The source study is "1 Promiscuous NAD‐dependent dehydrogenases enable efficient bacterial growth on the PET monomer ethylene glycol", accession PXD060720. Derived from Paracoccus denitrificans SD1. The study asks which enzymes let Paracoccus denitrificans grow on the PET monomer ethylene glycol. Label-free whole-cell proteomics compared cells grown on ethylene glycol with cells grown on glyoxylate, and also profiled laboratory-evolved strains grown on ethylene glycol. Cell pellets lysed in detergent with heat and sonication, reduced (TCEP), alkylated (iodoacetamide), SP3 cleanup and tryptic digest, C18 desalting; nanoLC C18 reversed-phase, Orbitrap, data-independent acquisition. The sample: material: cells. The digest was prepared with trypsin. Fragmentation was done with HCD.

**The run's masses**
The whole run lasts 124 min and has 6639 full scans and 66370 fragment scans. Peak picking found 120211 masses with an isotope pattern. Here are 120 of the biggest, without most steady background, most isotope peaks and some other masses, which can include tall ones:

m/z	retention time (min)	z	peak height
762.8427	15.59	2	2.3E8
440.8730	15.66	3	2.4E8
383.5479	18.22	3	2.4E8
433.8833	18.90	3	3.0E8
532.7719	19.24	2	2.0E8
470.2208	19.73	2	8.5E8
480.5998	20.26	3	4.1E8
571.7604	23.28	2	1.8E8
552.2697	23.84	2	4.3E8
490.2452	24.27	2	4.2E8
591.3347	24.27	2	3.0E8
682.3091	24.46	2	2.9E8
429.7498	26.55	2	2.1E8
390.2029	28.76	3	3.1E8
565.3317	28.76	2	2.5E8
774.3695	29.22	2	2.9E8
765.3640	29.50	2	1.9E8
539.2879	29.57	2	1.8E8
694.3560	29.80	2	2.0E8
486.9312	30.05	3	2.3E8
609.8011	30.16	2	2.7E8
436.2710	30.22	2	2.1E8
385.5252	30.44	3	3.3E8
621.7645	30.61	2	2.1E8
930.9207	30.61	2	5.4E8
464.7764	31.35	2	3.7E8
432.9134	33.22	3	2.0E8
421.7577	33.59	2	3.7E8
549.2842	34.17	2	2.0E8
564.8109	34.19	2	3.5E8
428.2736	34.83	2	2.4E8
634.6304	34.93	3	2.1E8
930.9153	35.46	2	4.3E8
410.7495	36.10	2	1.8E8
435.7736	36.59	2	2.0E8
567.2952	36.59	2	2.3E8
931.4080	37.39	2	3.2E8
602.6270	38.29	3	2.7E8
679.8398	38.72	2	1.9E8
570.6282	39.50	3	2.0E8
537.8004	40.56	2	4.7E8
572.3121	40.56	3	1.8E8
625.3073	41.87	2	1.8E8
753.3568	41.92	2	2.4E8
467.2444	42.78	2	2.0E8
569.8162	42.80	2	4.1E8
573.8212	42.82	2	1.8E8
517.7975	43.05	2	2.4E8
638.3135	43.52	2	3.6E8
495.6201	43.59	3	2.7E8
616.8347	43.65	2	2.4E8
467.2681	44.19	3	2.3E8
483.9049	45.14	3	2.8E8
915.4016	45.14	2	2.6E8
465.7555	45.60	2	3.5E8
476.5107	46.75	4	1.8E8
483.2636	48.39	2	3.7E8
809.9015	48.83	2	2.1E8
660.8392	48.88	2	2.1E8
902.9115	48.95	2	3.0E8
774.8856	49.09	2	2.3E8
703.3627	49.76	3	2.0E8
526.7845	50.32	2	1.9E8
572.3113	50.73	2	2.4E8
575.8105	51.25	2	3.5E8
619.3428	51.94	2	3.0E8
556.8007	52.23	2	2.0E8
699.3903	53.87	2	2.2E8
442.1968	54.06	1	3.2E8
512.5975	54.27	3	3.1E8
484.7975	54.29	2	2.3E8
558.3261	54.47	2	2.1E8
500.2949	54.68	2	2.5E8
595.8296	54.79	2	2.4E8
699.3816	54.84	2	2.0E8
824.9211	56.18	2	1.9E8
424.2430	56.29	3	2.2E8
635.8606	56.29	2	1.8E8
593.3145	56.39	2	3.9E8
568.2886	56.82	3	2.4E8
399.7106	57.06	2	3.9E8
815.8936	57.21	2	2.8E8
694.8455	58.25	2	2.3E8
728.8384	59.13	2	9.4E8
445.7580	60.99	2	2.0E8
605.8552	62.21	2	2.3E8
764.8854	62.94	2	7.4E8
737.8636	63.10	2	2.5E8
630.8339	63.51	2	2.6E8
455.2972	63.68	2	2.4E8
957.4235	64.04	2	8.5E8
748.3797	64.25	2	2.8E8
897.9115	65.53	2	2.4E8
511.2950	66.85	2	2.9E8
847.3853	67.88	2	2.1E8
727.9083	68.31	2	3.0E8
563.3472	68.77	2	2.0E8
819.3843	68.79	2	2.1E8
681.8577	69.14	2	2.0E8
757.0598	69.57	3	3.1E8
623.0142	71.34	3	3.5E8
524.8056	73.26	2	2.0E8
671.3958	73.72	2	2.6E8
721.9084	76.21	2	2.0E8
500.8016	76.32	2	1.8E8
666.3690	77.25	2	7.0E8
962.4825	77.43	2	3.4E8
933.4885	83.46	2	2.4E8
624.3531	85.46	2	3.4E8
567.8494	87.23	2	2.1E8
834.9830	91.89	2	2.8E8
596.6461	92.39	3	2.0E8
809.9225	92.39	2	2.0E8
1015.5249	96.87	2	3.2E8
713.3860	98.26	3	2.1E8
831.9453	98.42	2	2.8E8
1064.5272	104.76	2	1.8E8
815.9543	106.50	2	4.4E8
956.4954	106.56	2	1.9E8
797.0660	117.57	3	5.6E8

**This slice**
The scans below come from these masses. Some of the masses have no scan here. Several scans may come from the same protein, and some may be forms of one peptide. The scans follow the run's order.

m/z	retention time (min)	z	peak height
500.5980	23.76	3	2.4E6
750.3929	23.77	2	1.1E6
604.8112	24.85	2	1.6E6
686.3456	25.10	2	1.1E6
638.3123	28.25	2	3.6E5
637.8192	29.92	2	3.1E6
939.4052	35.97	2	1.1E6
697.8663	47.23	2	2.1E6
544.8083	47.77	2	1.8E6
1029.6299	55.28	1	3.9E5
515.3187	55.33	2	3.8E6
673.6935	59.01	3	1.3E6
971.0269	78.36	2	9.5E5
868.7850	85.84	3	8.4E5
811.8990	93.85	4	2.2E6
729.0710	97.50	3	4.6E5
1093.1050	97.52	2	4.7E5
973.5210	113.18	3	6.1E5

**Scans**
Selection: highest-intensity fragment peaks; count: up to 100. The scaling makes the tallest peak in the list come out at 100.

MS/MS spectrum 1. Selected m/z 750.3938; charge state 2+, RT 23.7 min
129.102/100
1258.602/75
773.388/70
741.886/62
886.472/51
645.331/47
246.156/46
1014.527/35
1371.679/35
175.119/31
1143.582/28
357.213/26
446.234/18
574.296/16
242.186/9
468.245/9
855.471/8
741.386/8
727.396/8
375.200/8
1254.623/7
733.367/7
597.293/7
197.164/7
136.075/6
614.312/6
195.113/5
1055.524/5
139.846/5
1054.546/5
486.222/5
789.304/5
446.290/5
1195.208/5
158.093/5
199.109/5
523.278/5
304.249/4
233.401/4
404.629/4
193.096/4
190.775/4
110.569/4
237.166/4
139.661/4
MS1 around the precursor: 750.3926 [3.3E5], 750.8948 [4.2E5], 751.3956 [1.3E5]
Top hit: KLDEQLQAQAEAR
ID confidence: almost certain
Source protein: Translation initiation factor 2 (Pden_1931, A1B3D0)
Peaks accounted for: y1-17 at 158.093, y1 at 175.119, b2 at 242.186, y2 at 246.156, b3 at 357.213, y3 at 375.200, y4 at 446.234, b4-18 at 468.245, int. LDEQ at 486.222, y5 at 574.296, b5-17 at 597.293, b5 at 614.312, y6 at 645.331, b6 at 727.396, precursor-18^2 at 741.386, precursor-17^2 at 741.886, y7 at 773.388, y8 at 886.472, y9 at 1014.527, b9 at 1054.546, y10 at 1143.582, b11 at 1254.623, y11 at 1258.602, y12 at 1371.679

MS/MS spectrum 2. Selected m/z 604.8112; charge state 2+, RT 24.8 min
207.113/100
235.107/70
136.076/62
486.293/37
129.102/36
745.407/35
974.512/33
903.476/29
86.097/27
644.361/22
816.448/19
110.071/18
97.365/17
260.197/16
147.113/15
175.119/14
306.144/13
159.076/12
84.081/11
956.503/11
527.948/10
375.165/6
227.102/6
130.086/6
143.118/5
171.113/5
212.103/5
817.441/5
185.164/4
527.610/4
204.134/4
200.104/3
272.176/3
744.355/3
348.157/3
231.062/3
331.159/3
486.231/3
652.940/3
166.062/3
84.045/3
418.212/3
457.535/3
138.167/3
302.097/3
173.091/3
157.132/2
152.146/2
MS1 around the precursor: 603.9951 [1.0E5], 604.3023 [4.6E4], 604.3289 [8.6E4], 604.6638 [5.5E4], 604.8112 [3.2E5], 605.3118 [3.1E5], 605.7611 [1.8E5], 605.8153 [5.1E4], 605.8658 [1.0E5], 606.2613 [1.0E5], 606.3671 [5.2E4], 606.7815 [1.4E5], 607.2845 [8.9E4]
Top hit: AYASATGTPEIK
ID confidence: almost certain
Source protein: ATP-binding protein (Pden_2566, A1B559)
Peaks accounted for: imm E-18 at 84.045, imm K-17 at 84.081, imm L/I at 86.097, y1-18 at 129.102, y1-17 at 130.086, imm Y at 136.076, y1 at 147.113, int. AS at 159.076, int. AT at 173.091, a2 at 207.113, int. PE at 227.102, b2 at 235.107, y2 at 260.197, b3 at 306.144, int. ASAT at 331.159, b4-18 at 375.165, y4 at 486.293, y6 at 644.361, y7 at 745.407, y8 at 816.448, y9 at 903.476, y10-18 at 956.503, y10 at 974.512

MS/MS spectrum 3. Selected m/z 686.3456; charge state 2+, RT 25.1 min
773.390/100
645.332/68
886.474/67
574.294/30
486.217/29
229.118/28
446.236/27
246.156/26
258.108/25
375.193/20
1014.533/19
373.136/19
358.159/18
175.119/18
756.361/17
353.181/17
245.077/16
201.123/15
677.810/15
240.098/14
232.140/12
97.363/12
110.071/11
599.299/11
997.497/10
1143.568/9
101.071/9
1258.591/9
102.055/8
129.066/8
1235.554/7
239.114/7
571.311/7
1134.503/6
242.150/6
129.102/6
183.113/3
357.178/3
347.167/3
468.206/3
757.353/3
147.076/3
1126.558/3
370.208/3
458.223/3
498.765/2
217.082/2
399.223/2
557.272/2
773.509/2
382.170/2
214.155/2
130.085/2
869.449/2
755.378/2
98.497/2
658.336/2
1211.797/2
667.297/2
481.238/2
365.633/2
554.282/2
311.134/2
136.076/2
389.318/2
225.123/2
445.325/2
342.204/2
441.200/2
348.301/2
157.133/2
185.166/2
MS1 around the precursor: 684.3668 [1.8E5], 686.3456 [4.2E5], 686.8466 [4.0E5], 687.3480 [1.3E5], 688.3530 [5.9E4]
Relative to scan 1, the neutral mass is about 128.10 Da lighter. Shared peaks include scan 1's y4, y5, y6, y7, y8, y9, y10 and y11. Moved by the same mass: scan 1's b3 to 229.118 (b2 here), b5 to 486.217 (b4 here), b6 to 599.299 (b5 here).
Top hit: LDEQLQAQAEAR
ID confidence: almost certain
Source protein: Translation initiation factor 2 (Pden_1931, A1B3D0)
Peaks accounted for: imm Q at 101.071, imm E at 102.055, y1 at 175.119, a2 at 201.123, int. QL-28 at 214.155, int. DE-28 at 217.082, b2 at 229.118, int. EQ-18 at 240.098, int. QL at 242.150, int. DE at 245.077, y2 at 246.156, int. EQ at 258.108, b3 at 358.159, int. QLQ at 370.208, int. DEQ at 373.136, y4 at 446.236, a4 at 458.223, b4-18 at 468.206, b4 at 486.217, y9-18^2 at 498.765, y5-17 at 557.272, a5 at 571.311, y5 at 574.294, b5 at 599.299, y6 at 645.332, y7-18 at 755.378, y7-17 at 756.361, y7 at 773.390, y8-17 at 869.449, y8 at 886.474, b9 at 997.497, y9 at 1014.533, y10 at 1143.568, y11 at 1258.591

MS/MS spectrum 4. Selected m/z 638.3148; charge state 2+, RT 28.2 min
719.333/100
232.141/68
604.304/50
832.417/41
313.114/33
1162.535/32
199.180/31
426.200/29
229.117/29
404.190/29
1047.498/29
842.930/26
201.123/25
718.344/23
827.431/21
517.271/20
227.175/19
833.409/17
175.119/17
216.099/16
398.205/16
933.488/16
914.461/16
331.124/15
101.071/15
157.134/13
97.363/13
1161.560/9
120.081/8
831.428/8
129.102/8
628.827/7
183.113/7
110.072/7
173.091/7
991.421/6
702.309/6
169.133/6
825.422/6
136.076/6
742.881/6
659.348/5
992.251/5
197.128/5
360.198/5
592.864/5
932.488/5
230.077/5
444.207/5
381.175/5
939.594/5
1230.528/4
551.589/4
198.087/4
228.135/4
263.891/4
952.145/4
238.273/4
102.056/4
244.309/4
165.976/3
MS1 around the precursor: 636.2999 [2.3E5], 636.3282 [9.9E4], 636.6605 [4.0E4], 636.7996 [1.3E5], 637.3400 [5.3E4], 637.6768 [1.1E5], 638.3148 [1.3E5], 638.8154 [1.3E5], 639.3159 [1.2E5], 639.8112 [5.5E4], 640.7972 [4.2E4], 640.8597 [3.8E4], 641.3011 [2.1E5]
Top hit: IDGGTIN(+0.98)SIGDGR
ID confidence: almost certain
Source protein: Translation initiation factor 2 (Pden_1931, A1B3D0)
Peaks accounted for: y1 at 175.119, int. GGT-18 at 198.087, a2 at 201.123, int. GGT at 216.099, b2 at 229.117, int. DGG at 230.077, y2 at 232.141, int. DGGT at 331.124, y4 at 404.190, b5-18 at 426.200, b5 at 444.207, y5 at 517.271, y6 at 604.304, y7-17 at 702.309, y7 at 719.333, y8 at 832.417, y11 at 1047.498, y12 at 1162.535

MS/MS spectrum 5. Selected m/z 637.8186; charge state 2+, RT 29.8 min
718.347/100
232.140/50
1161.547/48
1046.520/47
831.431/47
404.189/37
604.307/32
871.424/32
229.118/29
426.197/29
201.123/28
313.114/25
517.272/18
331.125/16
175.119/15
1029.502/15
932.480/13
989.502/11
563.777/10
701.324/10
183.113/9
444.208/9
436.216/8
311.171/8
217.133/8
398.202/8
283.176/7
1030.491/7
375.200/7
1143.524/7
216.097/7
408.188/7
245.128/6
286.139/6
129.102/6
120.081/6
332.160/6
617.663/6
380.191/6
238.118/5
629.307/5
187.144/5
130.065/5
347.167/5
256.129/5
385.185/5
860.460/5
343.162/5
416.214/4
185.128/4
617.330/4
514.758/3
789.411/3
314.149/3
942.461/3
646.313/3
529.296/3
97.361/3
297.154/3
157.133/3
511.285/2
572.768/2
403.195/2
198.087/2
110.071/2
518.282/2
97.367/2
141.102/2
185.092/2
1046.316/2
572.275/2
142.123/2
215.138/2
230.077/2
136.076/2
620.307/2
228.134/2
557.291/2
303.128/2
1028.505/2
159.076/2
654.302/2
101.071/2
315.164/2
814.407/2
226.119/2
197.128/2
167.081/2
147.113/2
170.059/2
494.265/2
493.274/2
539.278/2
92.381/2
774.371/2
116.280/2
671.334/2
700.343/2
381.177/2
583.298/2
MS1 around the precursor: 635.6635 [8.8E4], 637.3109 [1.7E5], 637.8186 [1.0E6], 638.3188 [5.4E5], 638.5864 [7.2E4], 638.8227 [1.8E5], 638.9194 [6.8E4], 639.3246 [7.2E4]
Against scan 4, this peptide measures about 0.99 Da lighter. Shared peaks include that scan's b2, b5, y1, y2, y4, y5 and y6. Shifted by that mass: scan 4's y7 to 718.347, y8 to 831.431, y11 to 1046.520, y12 to 1161.547.
Top hit: IDGGTINSIGDGR
ID confidence: almost certain
Source protein: Translation initiation factor 2 (Pden_1931, A1B3D0)
Peaks accounted for: int. GT at 159.076, y1 at 175.119, int. TI-28 at 187.144, int. TI-18 at 197.128, int. GGT-18 at 198.087, a2 at 201.123, int. TI at 215.138, int. GGT at 216.097, int. IN at 228.134, b2 at 229.118, int. DGG at 230.077, y2 at 232.140, b3 at 286.139, a4 at 315.164, int. DGGT at 331.125, b4 at 343.162, y3 at 347.167, y4 at 404.189, y8^2 at 416.214, b5-18 at 426.197, b5 at 444.208, y11-18^2 at 514.758, y5 at 517.272, a6 at 529.296, b6-18 at 539.278, b6 at 557.291, y12-18^2 at 572.275, y12-17^2 at 572.768, y6 at 604.307, precursor-17^2 at 629.307, b7-17 at 654.302, b7 at 671.334, y7-18 at 700.343, y7-17 at 701.324, y7 at 718.347, y8-17 at 814.407, y8 at 831.431, y9 at 932.480, y10 at 989.502, y11-18 at 1028.505, y11-17 at 1029.502, y11 at 1046.520, y12 at 1161.547

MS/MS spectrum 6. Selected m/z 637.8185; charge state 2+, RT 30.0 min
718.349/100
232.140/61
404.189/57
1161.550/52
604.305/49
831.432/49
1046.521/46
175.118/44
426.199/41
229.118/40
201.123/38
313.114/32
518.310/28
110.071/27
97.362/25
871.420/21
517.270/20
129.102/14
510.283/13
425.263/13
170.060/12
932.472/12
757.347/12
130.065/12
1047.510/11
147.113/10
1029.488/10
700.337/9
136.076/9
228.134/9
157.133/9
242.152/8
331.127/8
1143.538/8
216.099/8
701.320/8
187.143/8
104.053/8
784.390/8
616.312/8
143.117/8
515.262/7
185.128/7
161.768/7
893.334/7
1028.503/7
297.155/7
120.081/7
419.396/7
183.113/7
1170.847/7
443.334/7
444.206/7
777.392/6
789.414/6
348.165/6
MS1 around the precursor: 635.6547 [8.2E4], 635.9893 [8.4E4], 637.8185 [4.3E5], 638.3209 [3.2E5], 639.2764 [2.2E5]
Same precursor as scan 5 and at about the same time. Shared peaks include that scan's y4, y5, y6, y7, y8, y9, y11 and y12.
Top hit: IDGGTINSIGDGR
ID confidence: almost certain
Source protein: Translation initiation factor 2 (Pden_1931, A1B3D0)
Peaks accounted for: y1 at 175.118, a2 at 201.123, int. GGT at 216.099, int. IN at 228.134, b2 at 229.118, y2 at 232.140, int. DGGT at 331.127, y4 at 404.189, b5-18 at 426.199, b5 at 444.206, y5 at 517.270, y6 at 604.305, y7-18 at 700.337, y7-17 at 701.320, y7 at 718.349, y8 at 831.432, y9 at 932.472, y11-18 at 1028.503, y11-17 at 1029.488, y11 at 1046.521, y12-18 at 1143.538, y12 at 1161.550

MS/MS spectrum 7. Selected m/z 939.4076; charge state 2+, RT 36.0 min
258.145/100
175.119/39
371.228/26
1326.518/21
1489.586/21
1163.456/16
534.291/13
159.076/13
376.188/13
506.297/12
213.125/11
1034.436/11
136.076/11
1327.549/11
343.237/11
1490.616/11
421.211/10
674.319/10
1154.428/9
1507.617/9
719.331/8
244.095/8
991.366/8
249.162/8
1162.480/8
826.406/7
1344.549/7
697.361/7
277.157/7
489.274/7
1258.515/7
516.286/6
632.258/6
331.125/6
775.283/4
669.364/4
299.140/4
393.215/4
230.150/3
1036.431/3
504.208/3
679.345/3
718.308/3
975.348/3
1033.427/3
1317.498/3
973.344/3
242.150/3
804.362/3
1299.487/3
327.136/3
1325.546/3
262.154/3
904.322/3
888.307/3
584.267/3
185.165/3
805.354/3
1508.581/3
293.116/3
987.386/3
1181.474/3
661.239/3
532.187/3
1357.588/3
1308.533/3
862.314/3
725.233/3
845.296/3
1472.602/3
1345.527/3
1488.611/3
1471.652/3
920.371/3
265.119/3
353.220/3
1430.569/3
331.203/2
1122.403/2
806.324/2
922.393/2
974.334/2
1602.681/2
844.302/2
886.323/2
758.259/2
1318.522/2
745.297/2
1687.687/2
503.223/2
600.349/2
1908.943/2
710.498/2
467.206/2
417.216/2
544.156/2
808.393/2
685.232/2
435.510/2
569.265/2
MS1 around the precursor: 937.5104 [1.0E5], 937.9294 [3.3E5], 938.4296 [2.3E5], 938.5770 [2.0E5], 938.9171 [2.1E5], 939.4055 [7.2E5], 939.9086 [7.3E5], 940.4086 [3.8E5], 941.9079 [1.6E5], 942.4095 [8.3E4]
Top hit: not identified

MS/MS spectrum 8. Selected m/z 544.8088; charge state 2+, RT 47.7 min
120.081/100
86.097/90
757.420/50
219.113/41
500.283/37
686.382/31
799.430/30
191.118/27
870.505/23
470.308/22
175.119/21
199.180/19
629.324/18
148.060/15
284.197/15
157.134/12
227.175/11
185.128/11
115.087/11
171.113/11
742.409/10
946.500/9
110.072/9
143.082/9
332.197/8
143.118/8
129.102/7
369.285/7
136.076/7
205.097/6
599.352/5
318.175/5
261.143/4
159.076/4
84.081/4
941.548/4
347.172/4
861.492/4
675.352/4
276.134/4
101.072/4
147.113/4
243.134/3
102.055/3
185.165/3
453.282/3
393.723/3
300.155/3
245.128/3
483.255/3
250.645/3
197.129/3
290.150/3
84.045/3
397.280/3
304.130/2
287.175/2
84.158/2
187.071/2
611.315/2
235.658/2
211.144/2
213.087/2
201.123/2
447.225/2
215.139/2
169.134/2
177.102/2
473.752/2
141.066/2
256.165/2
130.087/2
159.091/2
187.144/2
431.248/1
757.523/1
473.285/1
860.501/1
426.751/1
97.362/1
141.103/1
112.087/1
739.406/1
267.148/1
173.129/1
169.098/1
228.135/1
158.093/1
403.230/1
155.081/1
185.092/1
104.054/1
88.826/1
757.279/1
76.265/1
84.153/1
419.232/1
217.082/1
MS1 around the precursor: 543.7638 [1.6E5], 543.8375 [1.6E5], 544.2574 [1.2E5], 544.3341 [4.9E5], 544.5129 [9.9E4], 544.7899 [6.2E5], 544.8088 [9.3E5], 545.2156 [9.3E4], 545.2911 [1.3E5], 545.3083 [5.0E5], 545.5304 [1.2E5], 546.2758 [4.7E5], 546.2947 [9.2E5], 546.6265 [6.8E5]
Top hit: FAIASEPVVR
ID confidence: almost certain
Source protein: ATP-binding protein (Pden_2566, A1B559)
Peaks accounted for: imm E-18 at 84.045, imm L/I at 86.097, imm E at 102.055, imm R-17 at 112.087, imm F at 120.081, int. AS-18 at 141.066, int. AI-28 at 157.134, y1-17 at 158.093, int. AS at 159.076, int. PV-28 at 169.134, y1 at 175.119, int. AI at 185.128, a2 at 191.118, int. PV at 197.129, int. SE at 217.082, b2 at 219.113, int. AIA at 256.165, b3 at 332.197, b4 at 403.230, y8-18^2 at 426.751, y4-17 at 453.282, y4 at 470.308, y5 at 599.352, y6 at 686.382, y7-18 at 739.406, y7 at 757.420, y8 at 870.505, y9 at 941.548
Further peaks fit a co-eluting peptide: AAFGLEPVER (2+), giving b2 at 143.082, b3 at 290.150, b4 at 347.172, y4 at 500.283, y5 at 629.324, y6 at 742.409, y7 at 799.430, y8 at 946.500

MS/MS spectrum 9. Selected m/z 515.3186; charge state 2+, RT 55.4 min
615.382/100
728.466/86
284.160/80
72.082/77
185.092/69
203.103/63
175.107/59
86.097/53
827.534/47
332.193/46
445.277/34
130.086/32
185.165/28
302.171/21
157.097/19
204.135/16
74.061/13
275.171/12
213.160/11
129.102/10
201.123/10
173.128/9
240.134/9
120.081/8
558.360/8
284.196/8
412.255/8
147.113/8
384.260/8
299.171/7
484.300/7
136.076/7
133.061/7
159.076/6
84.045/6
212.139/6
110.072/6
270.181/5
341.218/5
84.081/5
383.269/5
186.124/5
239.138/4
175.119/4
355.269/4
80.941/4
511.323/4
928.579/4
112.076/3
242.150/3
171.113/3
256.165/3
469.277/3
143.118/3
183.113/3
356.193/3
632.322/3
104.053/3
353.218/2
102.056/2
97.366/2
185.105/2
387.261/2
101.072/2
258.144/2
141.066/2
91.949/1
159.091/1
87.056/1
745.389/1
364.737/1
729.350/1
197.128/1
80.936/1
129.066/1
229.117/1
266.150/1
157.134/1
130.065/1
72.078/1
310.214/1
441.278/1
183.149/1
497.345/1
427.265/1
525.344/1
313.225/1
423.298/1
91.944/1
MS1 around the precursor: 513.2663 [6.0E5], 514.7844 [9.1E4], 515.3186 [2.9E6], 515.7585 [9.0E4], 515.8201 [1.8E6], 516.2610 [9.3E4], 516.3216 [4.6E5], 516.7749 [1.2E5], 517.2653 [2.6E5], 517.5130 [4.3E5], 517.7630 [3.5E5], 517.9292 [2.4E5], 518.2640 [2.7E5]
Top hit: TTVIGIIGAGK
ID confidence: almost certain
Source protein: Translation initiation factor 2 (Pden_1931, A1B3D0)
Peaks accounted for: imm V at 72.082, a1 at 74.061, imm K-17 at 84.081, imm L/I at 86.097, int. GA-28 at 101.072, int. GA at 129.066, y1-18 at 129.102, y1-17 at 130.086, int. IG-28 at 143.118, y1 at 147.113, int. IG at 171.113, int. TV-28 at 173.128, a2 at 175.107, int. TV-18 at 183.113, b2-18 at 185.092, int. VI-28 at 185.165, y2-18 at 186.124, int. TV at 201.123, b2 at 203.103, y2 at 204.135, int. VI at 213.160, int. IGA at 242.150, y3-17 at 258.144, int. VIG at 270.181, y3 at 275.171, b3-18 at 284.160, int. IGI at 284.196, int. IGAG at 299.171, b3 at 302.171, y4 at 332.193, int. GIIG at 341.218, y8^2 at 364.737, y5 at 445.277, y6 at 558.360, y7 at 615.382, y8 at 728.466, y9 at 827.534, y10 at 928.579

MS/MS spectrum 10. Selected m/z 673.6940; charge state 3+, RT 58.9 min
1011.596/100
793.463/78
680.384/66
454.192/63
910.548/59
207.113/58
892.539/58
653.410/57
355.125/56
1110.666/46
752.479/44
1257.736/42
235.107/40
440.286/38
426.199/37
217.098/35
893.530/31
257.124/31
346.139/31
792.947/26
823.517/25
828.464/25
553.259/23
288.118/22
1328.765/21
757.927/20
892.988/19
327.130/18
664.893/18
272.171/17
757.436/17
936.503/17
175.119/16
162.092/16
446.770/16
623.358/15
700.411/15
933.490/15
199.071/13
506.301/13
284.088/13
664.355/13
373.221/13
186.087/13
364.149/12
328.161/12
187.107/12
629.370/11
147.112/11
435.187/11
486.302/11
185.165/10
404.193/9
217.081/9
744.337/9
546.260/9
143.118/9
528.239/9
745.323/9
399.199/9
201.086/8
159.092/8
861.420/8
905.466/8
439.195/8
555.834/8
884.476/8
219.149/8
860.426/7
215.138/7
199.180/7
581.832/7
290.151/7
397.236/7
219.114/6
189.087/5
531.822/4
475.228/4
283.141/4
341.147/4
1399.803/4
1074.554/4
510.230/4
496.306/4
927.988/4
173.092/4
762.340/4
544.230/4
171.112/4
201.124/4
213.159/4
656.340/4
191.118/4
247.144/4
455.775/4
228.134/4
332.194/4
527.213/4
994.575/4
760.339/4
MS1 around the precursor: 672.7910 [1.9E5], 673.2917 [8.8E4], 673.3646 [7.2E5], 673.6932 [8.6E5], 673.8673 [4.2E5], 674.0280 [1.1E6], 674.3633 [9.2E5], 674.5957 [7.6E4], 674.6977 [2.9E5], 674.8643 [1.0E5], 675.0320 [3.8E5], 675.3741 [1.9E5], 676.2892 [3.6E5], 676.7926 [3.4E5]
Top hit: FSEAANAAFVTSAVGRPPVK
ID confidence: almost certain
Source protein: ATP-binding protein (Pden_2566, A1B559)
Peaks accounted for: int. AV-28 at 143.118, y1 at 147.112, int. AV at 171.112, int. EA-28 at 173.092, int. AN at 186.087, int. TS at 189.087, int. AF-28 at 191.118, int. SE-18 at 199.071, int. EA at 201.086, int. VT at 201.124, a2 at 207.113, int. SE at 217.081, b2-18 at 217.098, int. AF at 219.114, int. FV-28 at 219.149, int. AVG at 228.134, b2 at 235.107, int. FV at 247.144, int. AAN at 257.124, int. SEA at 288.118, int. AAF at 290.151, int. AANA at 328.161, b3-18 at 346.139, b3 at 364.149, int. NAAF at 404.193, b4 at 435.187, y4 at 440.286, y9-18^2 at 446.770, y9^2 at 455.775, y10^2 at 506.301, y11^2 at 555.834, y12^2 at 629.370, y6 at 653.410, y13^2 at 664.893, y14^2 at 700.411, b8-18 at 744.337, b8-17 at 745.323, y7 at 752.479, y15^2 at 757.436, b8 at 762.340, y16^2 at 792.947, y8 at 823.517, y17^2 at 828.464, y18-17^2 at 884.476, y9-18 at 892.539, y18^2 at 892.988, y9-17 at 893.530, y9 at 910.548, b19-18^2 at 927.988, y19^2 at 936.503, y10-17 at 994.575, y10 at 1011.596, y11 at 1110.666, y12 at 1257.736, y13 at 1328.765, y14 at 1399.803

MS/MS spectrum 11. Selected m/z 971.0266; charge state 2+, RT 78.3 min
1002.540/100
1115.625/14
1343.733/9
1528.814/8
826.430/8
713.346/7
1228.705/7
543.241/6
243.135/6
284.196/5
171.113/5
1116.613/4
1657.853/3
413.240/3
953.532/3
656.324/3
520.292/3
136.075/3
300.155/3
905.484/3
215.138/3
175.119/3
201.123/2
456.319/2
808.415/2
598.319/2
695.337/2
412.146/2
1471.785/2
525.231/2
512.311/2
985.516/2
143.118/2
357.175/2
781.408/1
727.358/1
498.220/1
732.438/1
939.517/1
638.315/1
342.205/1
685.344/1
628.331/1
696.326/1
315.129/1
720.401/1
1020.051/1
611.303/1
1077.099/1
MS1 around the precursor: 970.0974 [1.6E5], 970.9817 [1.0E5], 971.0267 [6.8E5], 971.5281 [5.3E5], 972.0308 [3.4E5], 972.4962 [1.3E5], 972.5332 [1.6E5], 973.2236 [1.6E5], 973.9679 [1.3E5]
Top hit: AVIEGQDLIPGQTVTLMR
ID confidence: almost certain
Source protein: ATP-binding protein (Pden_2566, A1B559)
Peaks accounted for: a2 at 143.118, b2 at 171.113, y1 at 175.119, int. TV at 201.123, int. TL at 215.138, int. IE at 243.135, b3 at 284.196, int. IEG at 300.155, int. EGQ at 315.129, int. VIE at 342.205, int. QDL at 357.175, b4 at 413.240, y4 at 520.292, b6 at 598.319, b7-18 at 695.337, b7-17 at 696.326, b7 at 713.346, y6 at 720.401, b8-18 at 808.415, b8 at 826.430, y8 at 905.484, b9 at 939.517, y9-17 at 985.516, y9 at 1002.540, y10 at 1115.625, y11 at 1228.705, y12 at 1343.733, y13 at 1471.785, y14 at 1528.814, y15 at 1657.853

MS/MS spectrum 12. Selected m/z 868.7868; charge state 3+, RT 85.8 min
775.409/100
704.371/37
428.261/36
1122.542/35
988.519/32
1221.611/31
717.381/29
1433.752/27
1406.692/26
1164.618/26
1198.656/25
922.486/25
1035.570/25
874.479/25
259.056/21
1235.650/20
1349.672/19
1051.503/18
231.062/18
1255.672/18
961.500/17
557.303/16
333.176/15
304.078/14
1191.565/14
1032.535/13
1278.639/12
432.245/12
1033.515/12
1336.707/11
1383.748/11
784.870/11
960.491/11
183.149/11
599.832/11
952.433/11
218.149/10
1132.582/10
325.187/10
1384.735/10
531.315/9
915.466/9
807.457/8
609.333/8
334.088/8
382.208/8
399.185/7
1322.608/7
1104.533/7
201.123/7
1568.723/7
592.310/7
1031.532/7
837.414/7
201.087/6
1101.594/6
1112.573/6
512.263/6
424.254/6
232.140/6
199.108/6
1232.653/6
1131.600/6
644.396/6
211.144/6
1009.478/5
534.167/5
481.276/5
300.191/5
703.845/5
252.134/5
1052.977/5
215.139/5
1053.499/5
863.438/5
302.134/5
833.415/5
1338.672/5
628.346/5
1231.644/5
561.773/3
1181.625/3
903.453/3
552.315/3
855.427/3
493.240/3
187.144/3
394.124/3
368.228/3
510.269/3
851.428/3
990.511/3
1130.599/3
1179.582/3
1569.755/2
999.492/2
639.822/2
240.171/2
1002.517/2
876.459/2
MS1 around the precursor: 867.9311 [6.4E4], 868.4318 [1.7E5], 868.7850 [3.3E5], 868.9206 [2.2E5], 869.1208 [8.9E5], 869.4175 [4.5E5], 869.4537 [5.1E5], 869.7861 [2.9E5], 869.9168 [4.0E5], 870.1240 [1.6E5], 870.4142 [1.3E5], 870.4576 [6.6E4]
Top hit: AETGEVLHDVAVGAGPLNVAFEPVGR
ID confidence: almost certain
Source protein: ATP-binding protein (Pden_2566, A1B559)
Peaks accounted for: int. PL-28 at 183.149, b2 at 201.087, int. PL at 211.144, y2 at 232.140, b3 at 302.134, int. PLN at 325.187, int. GPLN at 382.208, int. PLNV at 424.254, y4 at 428.261, y5 at 557.303, b11^2 at 561.773, y11^2 at 599.832, y12^2 at 628.346, b13^2 at 639.822, b15^2 at 703.845, y6 at 704.371, y7 at 775.409, b8 at 837.414, y8 at 874.479, b19^2 at 915.466, b9 at 952.433, y9 at 988.519, b10 at 1051.503, y10 at 1101.594, b11-18 at 1104.533, b11 at 1122.542, y11-17 at 1181.625, y11 at 1198.656, b12 at 1221.611, y12 at 1255.672, b13 at 1278.639, b14 at 1349.672, y14 at 1383.748, b15 at 1406.692
Further peaks fit a co-eluting peptide: VSDMATVAPALFPEMR (2+), giving y7 at 863.438, y8 at 960.491, y9 at 1031.532, y10 at 1130.599, y11 at 1231.644

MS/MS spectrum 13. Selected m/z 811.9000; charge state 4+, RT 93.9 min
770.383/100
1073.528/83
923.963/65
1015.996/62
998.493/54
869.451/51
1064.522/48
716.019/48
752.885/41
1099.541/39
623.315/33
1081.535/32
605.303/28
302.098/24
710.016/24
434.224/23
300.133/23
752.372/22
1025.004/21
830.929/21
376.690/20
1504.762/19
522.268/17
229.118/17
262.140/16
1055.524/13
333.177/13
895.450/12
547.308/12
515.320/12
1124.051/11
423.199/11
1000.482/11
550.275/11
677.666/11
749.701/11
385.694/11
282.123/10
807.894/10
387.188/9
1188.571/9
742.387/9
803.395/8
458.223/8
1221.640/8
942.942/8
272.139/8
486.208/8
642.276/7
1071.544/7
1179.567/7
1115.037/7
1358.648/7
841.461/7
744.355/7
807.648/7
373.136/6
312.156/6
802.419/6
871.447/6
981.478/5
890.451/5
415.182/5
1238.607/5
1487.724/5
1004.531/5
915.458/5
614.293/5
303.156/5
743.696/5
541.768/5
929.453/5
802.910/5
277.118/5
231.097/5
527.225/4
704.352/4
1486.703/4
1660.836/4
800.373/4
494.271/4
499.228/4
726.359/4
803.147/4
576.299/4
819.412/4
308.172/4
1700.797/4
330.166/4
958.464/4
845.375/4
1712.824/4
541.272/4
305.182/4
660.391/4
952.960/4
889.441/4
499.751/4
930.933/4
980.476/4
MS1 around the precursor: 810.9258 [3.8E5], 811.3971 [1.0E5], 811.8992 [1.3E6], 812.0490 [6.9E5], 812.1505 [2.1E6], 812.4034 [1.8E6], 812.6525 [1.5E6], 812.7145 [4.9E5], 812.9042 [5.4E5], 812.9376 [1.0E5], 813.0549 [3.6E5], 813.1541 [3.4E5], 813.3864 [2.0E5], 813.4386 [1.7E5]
Top hit: no reliable match

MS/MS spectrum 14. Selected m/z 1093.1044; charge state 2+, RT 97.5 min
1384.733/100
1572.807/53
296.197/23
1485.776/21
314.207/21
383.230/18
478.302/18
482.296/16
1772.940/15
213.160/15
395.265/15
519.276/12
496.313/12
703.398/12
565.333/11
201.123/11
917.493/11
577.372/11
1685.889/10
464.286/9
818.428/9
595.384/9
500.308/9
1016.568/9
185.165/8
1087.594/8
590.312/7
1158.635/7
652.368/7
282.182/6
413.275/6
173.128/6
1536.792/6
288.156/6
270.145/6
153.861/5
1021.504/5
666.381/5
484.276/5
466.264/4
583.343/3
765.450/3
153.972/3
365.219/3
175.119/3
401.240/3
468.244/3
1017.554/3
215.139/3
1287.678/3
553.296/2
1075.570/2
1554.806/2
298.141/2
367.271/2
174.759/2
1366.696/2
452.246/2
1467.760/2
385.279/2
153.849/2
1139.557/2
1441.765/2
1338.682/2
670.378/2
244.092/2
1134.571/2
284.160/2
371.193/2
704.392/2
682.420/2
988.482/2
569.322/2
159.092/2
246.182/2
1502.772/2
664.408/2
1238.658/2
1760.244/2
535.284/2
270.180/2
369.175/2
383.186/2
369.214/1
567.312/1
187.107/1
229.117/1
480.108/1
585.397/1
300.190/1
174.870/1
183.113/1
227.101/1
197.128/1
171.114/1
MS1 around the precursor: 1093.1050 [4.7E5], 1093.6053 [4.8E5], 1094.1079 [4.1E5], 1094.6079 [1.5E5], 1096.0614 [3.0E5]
Top hit: LVTVSISTPEAAVVDLASGEVK
ID confidence: almost certain
Source protein: ATP-binding protein (Pden_2566, A1B559)
Peaks accounted for: int. AV at 171.114, int. VT-28 at 173.128, int. VT-18 at 183.113, a2 at 185.165, int. VS at 187.107, int. VT at 201.123, b2 at 213.160, int. PE at 227.101, int. DL at 229.117, y2 at 246.182, int. TVS-18 at 270.145, int. AVV at 270.180, int. VTV-18 at 282.182, int. TVS at 288.156, b3-18 at 296.197, int. PEA at 298.141, int. VTV at 300.190, b3 at 314.207, int. PEAA at 369.175, int. EAAV at 371.193, a4 at 385.279, b4-18 at 395.265, int. TVSI at 401.240, b4 at 413.275, int. PEAAV at 468.244, b5-18 at 482.296, b5 at 500.308, y5 at 519.276, int. PEAAVV at 567.312, y6 at 590.312, b6-18 at 595.384, b7-18 at 682.420, y7 at 703.398, y8 at 818.428, y9 at 917.493, y10 at 1016.568, y11 at 1087.594, y12 at 1158.635, y13 at 1287.678, y14 at 1384.733, y15-18 at 1467.760, y15 at 1485.776, y16-18 at 1554.806, y16 at 1572.807, y17 at 1685.889, y18 at 1772.940

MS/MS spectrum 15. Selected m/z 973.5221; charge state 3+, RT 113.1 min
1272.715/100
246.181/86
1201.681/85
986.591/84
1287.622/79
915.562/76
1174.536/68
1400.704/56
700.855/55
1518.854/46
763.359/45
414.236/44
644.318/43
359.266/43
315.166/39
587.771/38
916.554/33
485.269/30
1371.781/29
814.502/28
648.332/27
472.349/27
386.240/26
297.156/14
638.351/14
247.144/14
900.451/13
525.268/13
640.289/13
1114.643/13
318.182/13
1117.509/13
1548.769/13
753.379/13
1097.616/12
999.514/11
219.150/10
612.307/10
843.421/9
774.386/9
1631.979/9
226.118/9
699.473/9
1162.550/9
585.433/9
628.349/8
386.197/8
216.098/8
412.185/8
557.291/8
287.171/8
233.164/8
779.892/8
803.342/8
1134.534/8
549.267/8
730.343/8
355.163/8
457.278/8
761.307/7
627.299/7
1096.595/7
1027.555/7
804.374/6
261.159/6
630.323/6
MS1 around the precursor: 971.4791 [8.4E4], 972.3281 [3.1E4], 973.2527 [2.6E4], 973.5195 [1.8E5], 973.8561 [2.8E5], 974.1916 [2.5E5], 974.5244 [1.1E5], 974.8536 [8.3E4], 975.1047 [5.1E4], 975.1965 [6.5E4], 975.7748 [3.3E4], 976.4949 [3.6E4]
Top hit: VASGVAYDPQEGLIFVASQATDNLLIVK
ID confidence: almost certain
Source protein: ATP-binding protein (Pden_2566, A1B559)
Peaks accounted for: int. SQ at 216.098, int. FV-28 at 219.150, int. PQ at 226.118, int. IF-28 at 233.164, y2 at 246.181, int. FV at 247.144, int. IF at 261.159, a4 at 287.171, b4-18 at 297.156, b4 at 315.166, int. FVA at 318.182, int. PQE at 355.163, y3 at 359.266, a5 at 386.240, int. PQEG at 412.185, b5 at 414.236, a6 at 457.278, y4 at 472.349, b6 at 485.269, int. PQEGL at 525.268, y5 at 585.433, y12-17^2 at 628.349, b7-18 at 630.323, int. PQEGLI at 638.351, b7 at 648.332, y6 at 699.473, b8 at 763.359, y7 at 814.502, y8 at 915.562, y9 at 986.591, y10-17 at 1097.616, y10 at 1114.643, b11 at 1117.509, b12 at 1174.536, y11 at 1201.681, y12 at 1272.715, b13 at 1287.622, y13 at 1371.781, b14 at 1400.704, y14 at 1518.854

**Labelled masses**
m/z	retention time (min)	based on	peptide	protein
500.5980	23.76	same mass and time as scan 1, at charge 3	KLDEQLQAQAEAR	Translation initiation factor 2 (A1B3D0)
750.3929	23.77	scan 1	KLDEQLQAQAEAR	Translation initiation factor 2 (A1B3D0)
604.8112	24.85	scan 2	AYASATGTPEIK	ATP-binding protein (A1B559)
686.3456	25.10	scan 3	LDEQLQAQAEAR	Translation initiation factor 2 (A1B3D0)
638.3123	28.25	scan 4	IDGGTIN(+0.98)SIGDGR	Translation initiation factor 2 (A1B3D0)
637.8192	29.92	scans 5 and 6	IDGGTINSIGDGR	Translation initiation factor 2 (A1B3D0)
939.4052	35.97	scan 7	unassigned	-
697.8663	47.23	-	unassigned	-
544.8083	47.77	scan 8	FAIASEPVVR	ATP-binding protein (A1B559)
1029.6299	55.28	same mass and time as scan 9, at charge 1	TTVIGIIGAGK	Translation initiation factor 2 (A1B3D0)
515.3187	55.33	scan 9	TTVIGIIGAGK	Translation initiation factor 2 (A1B3D0)
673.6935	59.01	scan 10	FSEAANAAFVTSAVGRPPVK	ATP-binding protein (A1B559)
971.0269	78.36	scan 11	AVIEGQDLIPGQTVTLMR	ATP-binding protein (A1B559)
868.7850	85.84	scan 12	AETGEVLHDVAVGAGPLNVAFEPVGR	ATP-binding protein (A1B559)
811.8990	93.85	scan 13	unassigned	-
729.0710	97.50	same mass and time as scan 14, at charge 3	LVTVSISTPEAAVVDLASGEVK	ATP-binding protein (A1B559)
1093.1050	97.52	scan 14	LVTVSISTPEAAVVDLASGEVK	ATP-binding protein (A1B559)
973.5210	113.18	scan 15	VASGVAYDPQEGLIFVASQATDNLLIVK	ATP-binding protein (A1B559)

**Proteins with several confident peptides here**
- Scans 1, 3, 4, 5, 6 and 9: 4 peptides of Translation initiation factor 2 (Pden_1931, A1B3D0). These scans cover residues 941-953, 1034-1044 and 1066-1078 of its 1096 residues.
- Scans 2, 8, 10, 11, 12, 14 and 15: 7 peptides of ATP-binding protein (Pden_2566, A1B559). These scans cover residues 60-77, 141-150, 157-176, 269-280, 318-339 and 348-401 of its 468 residues.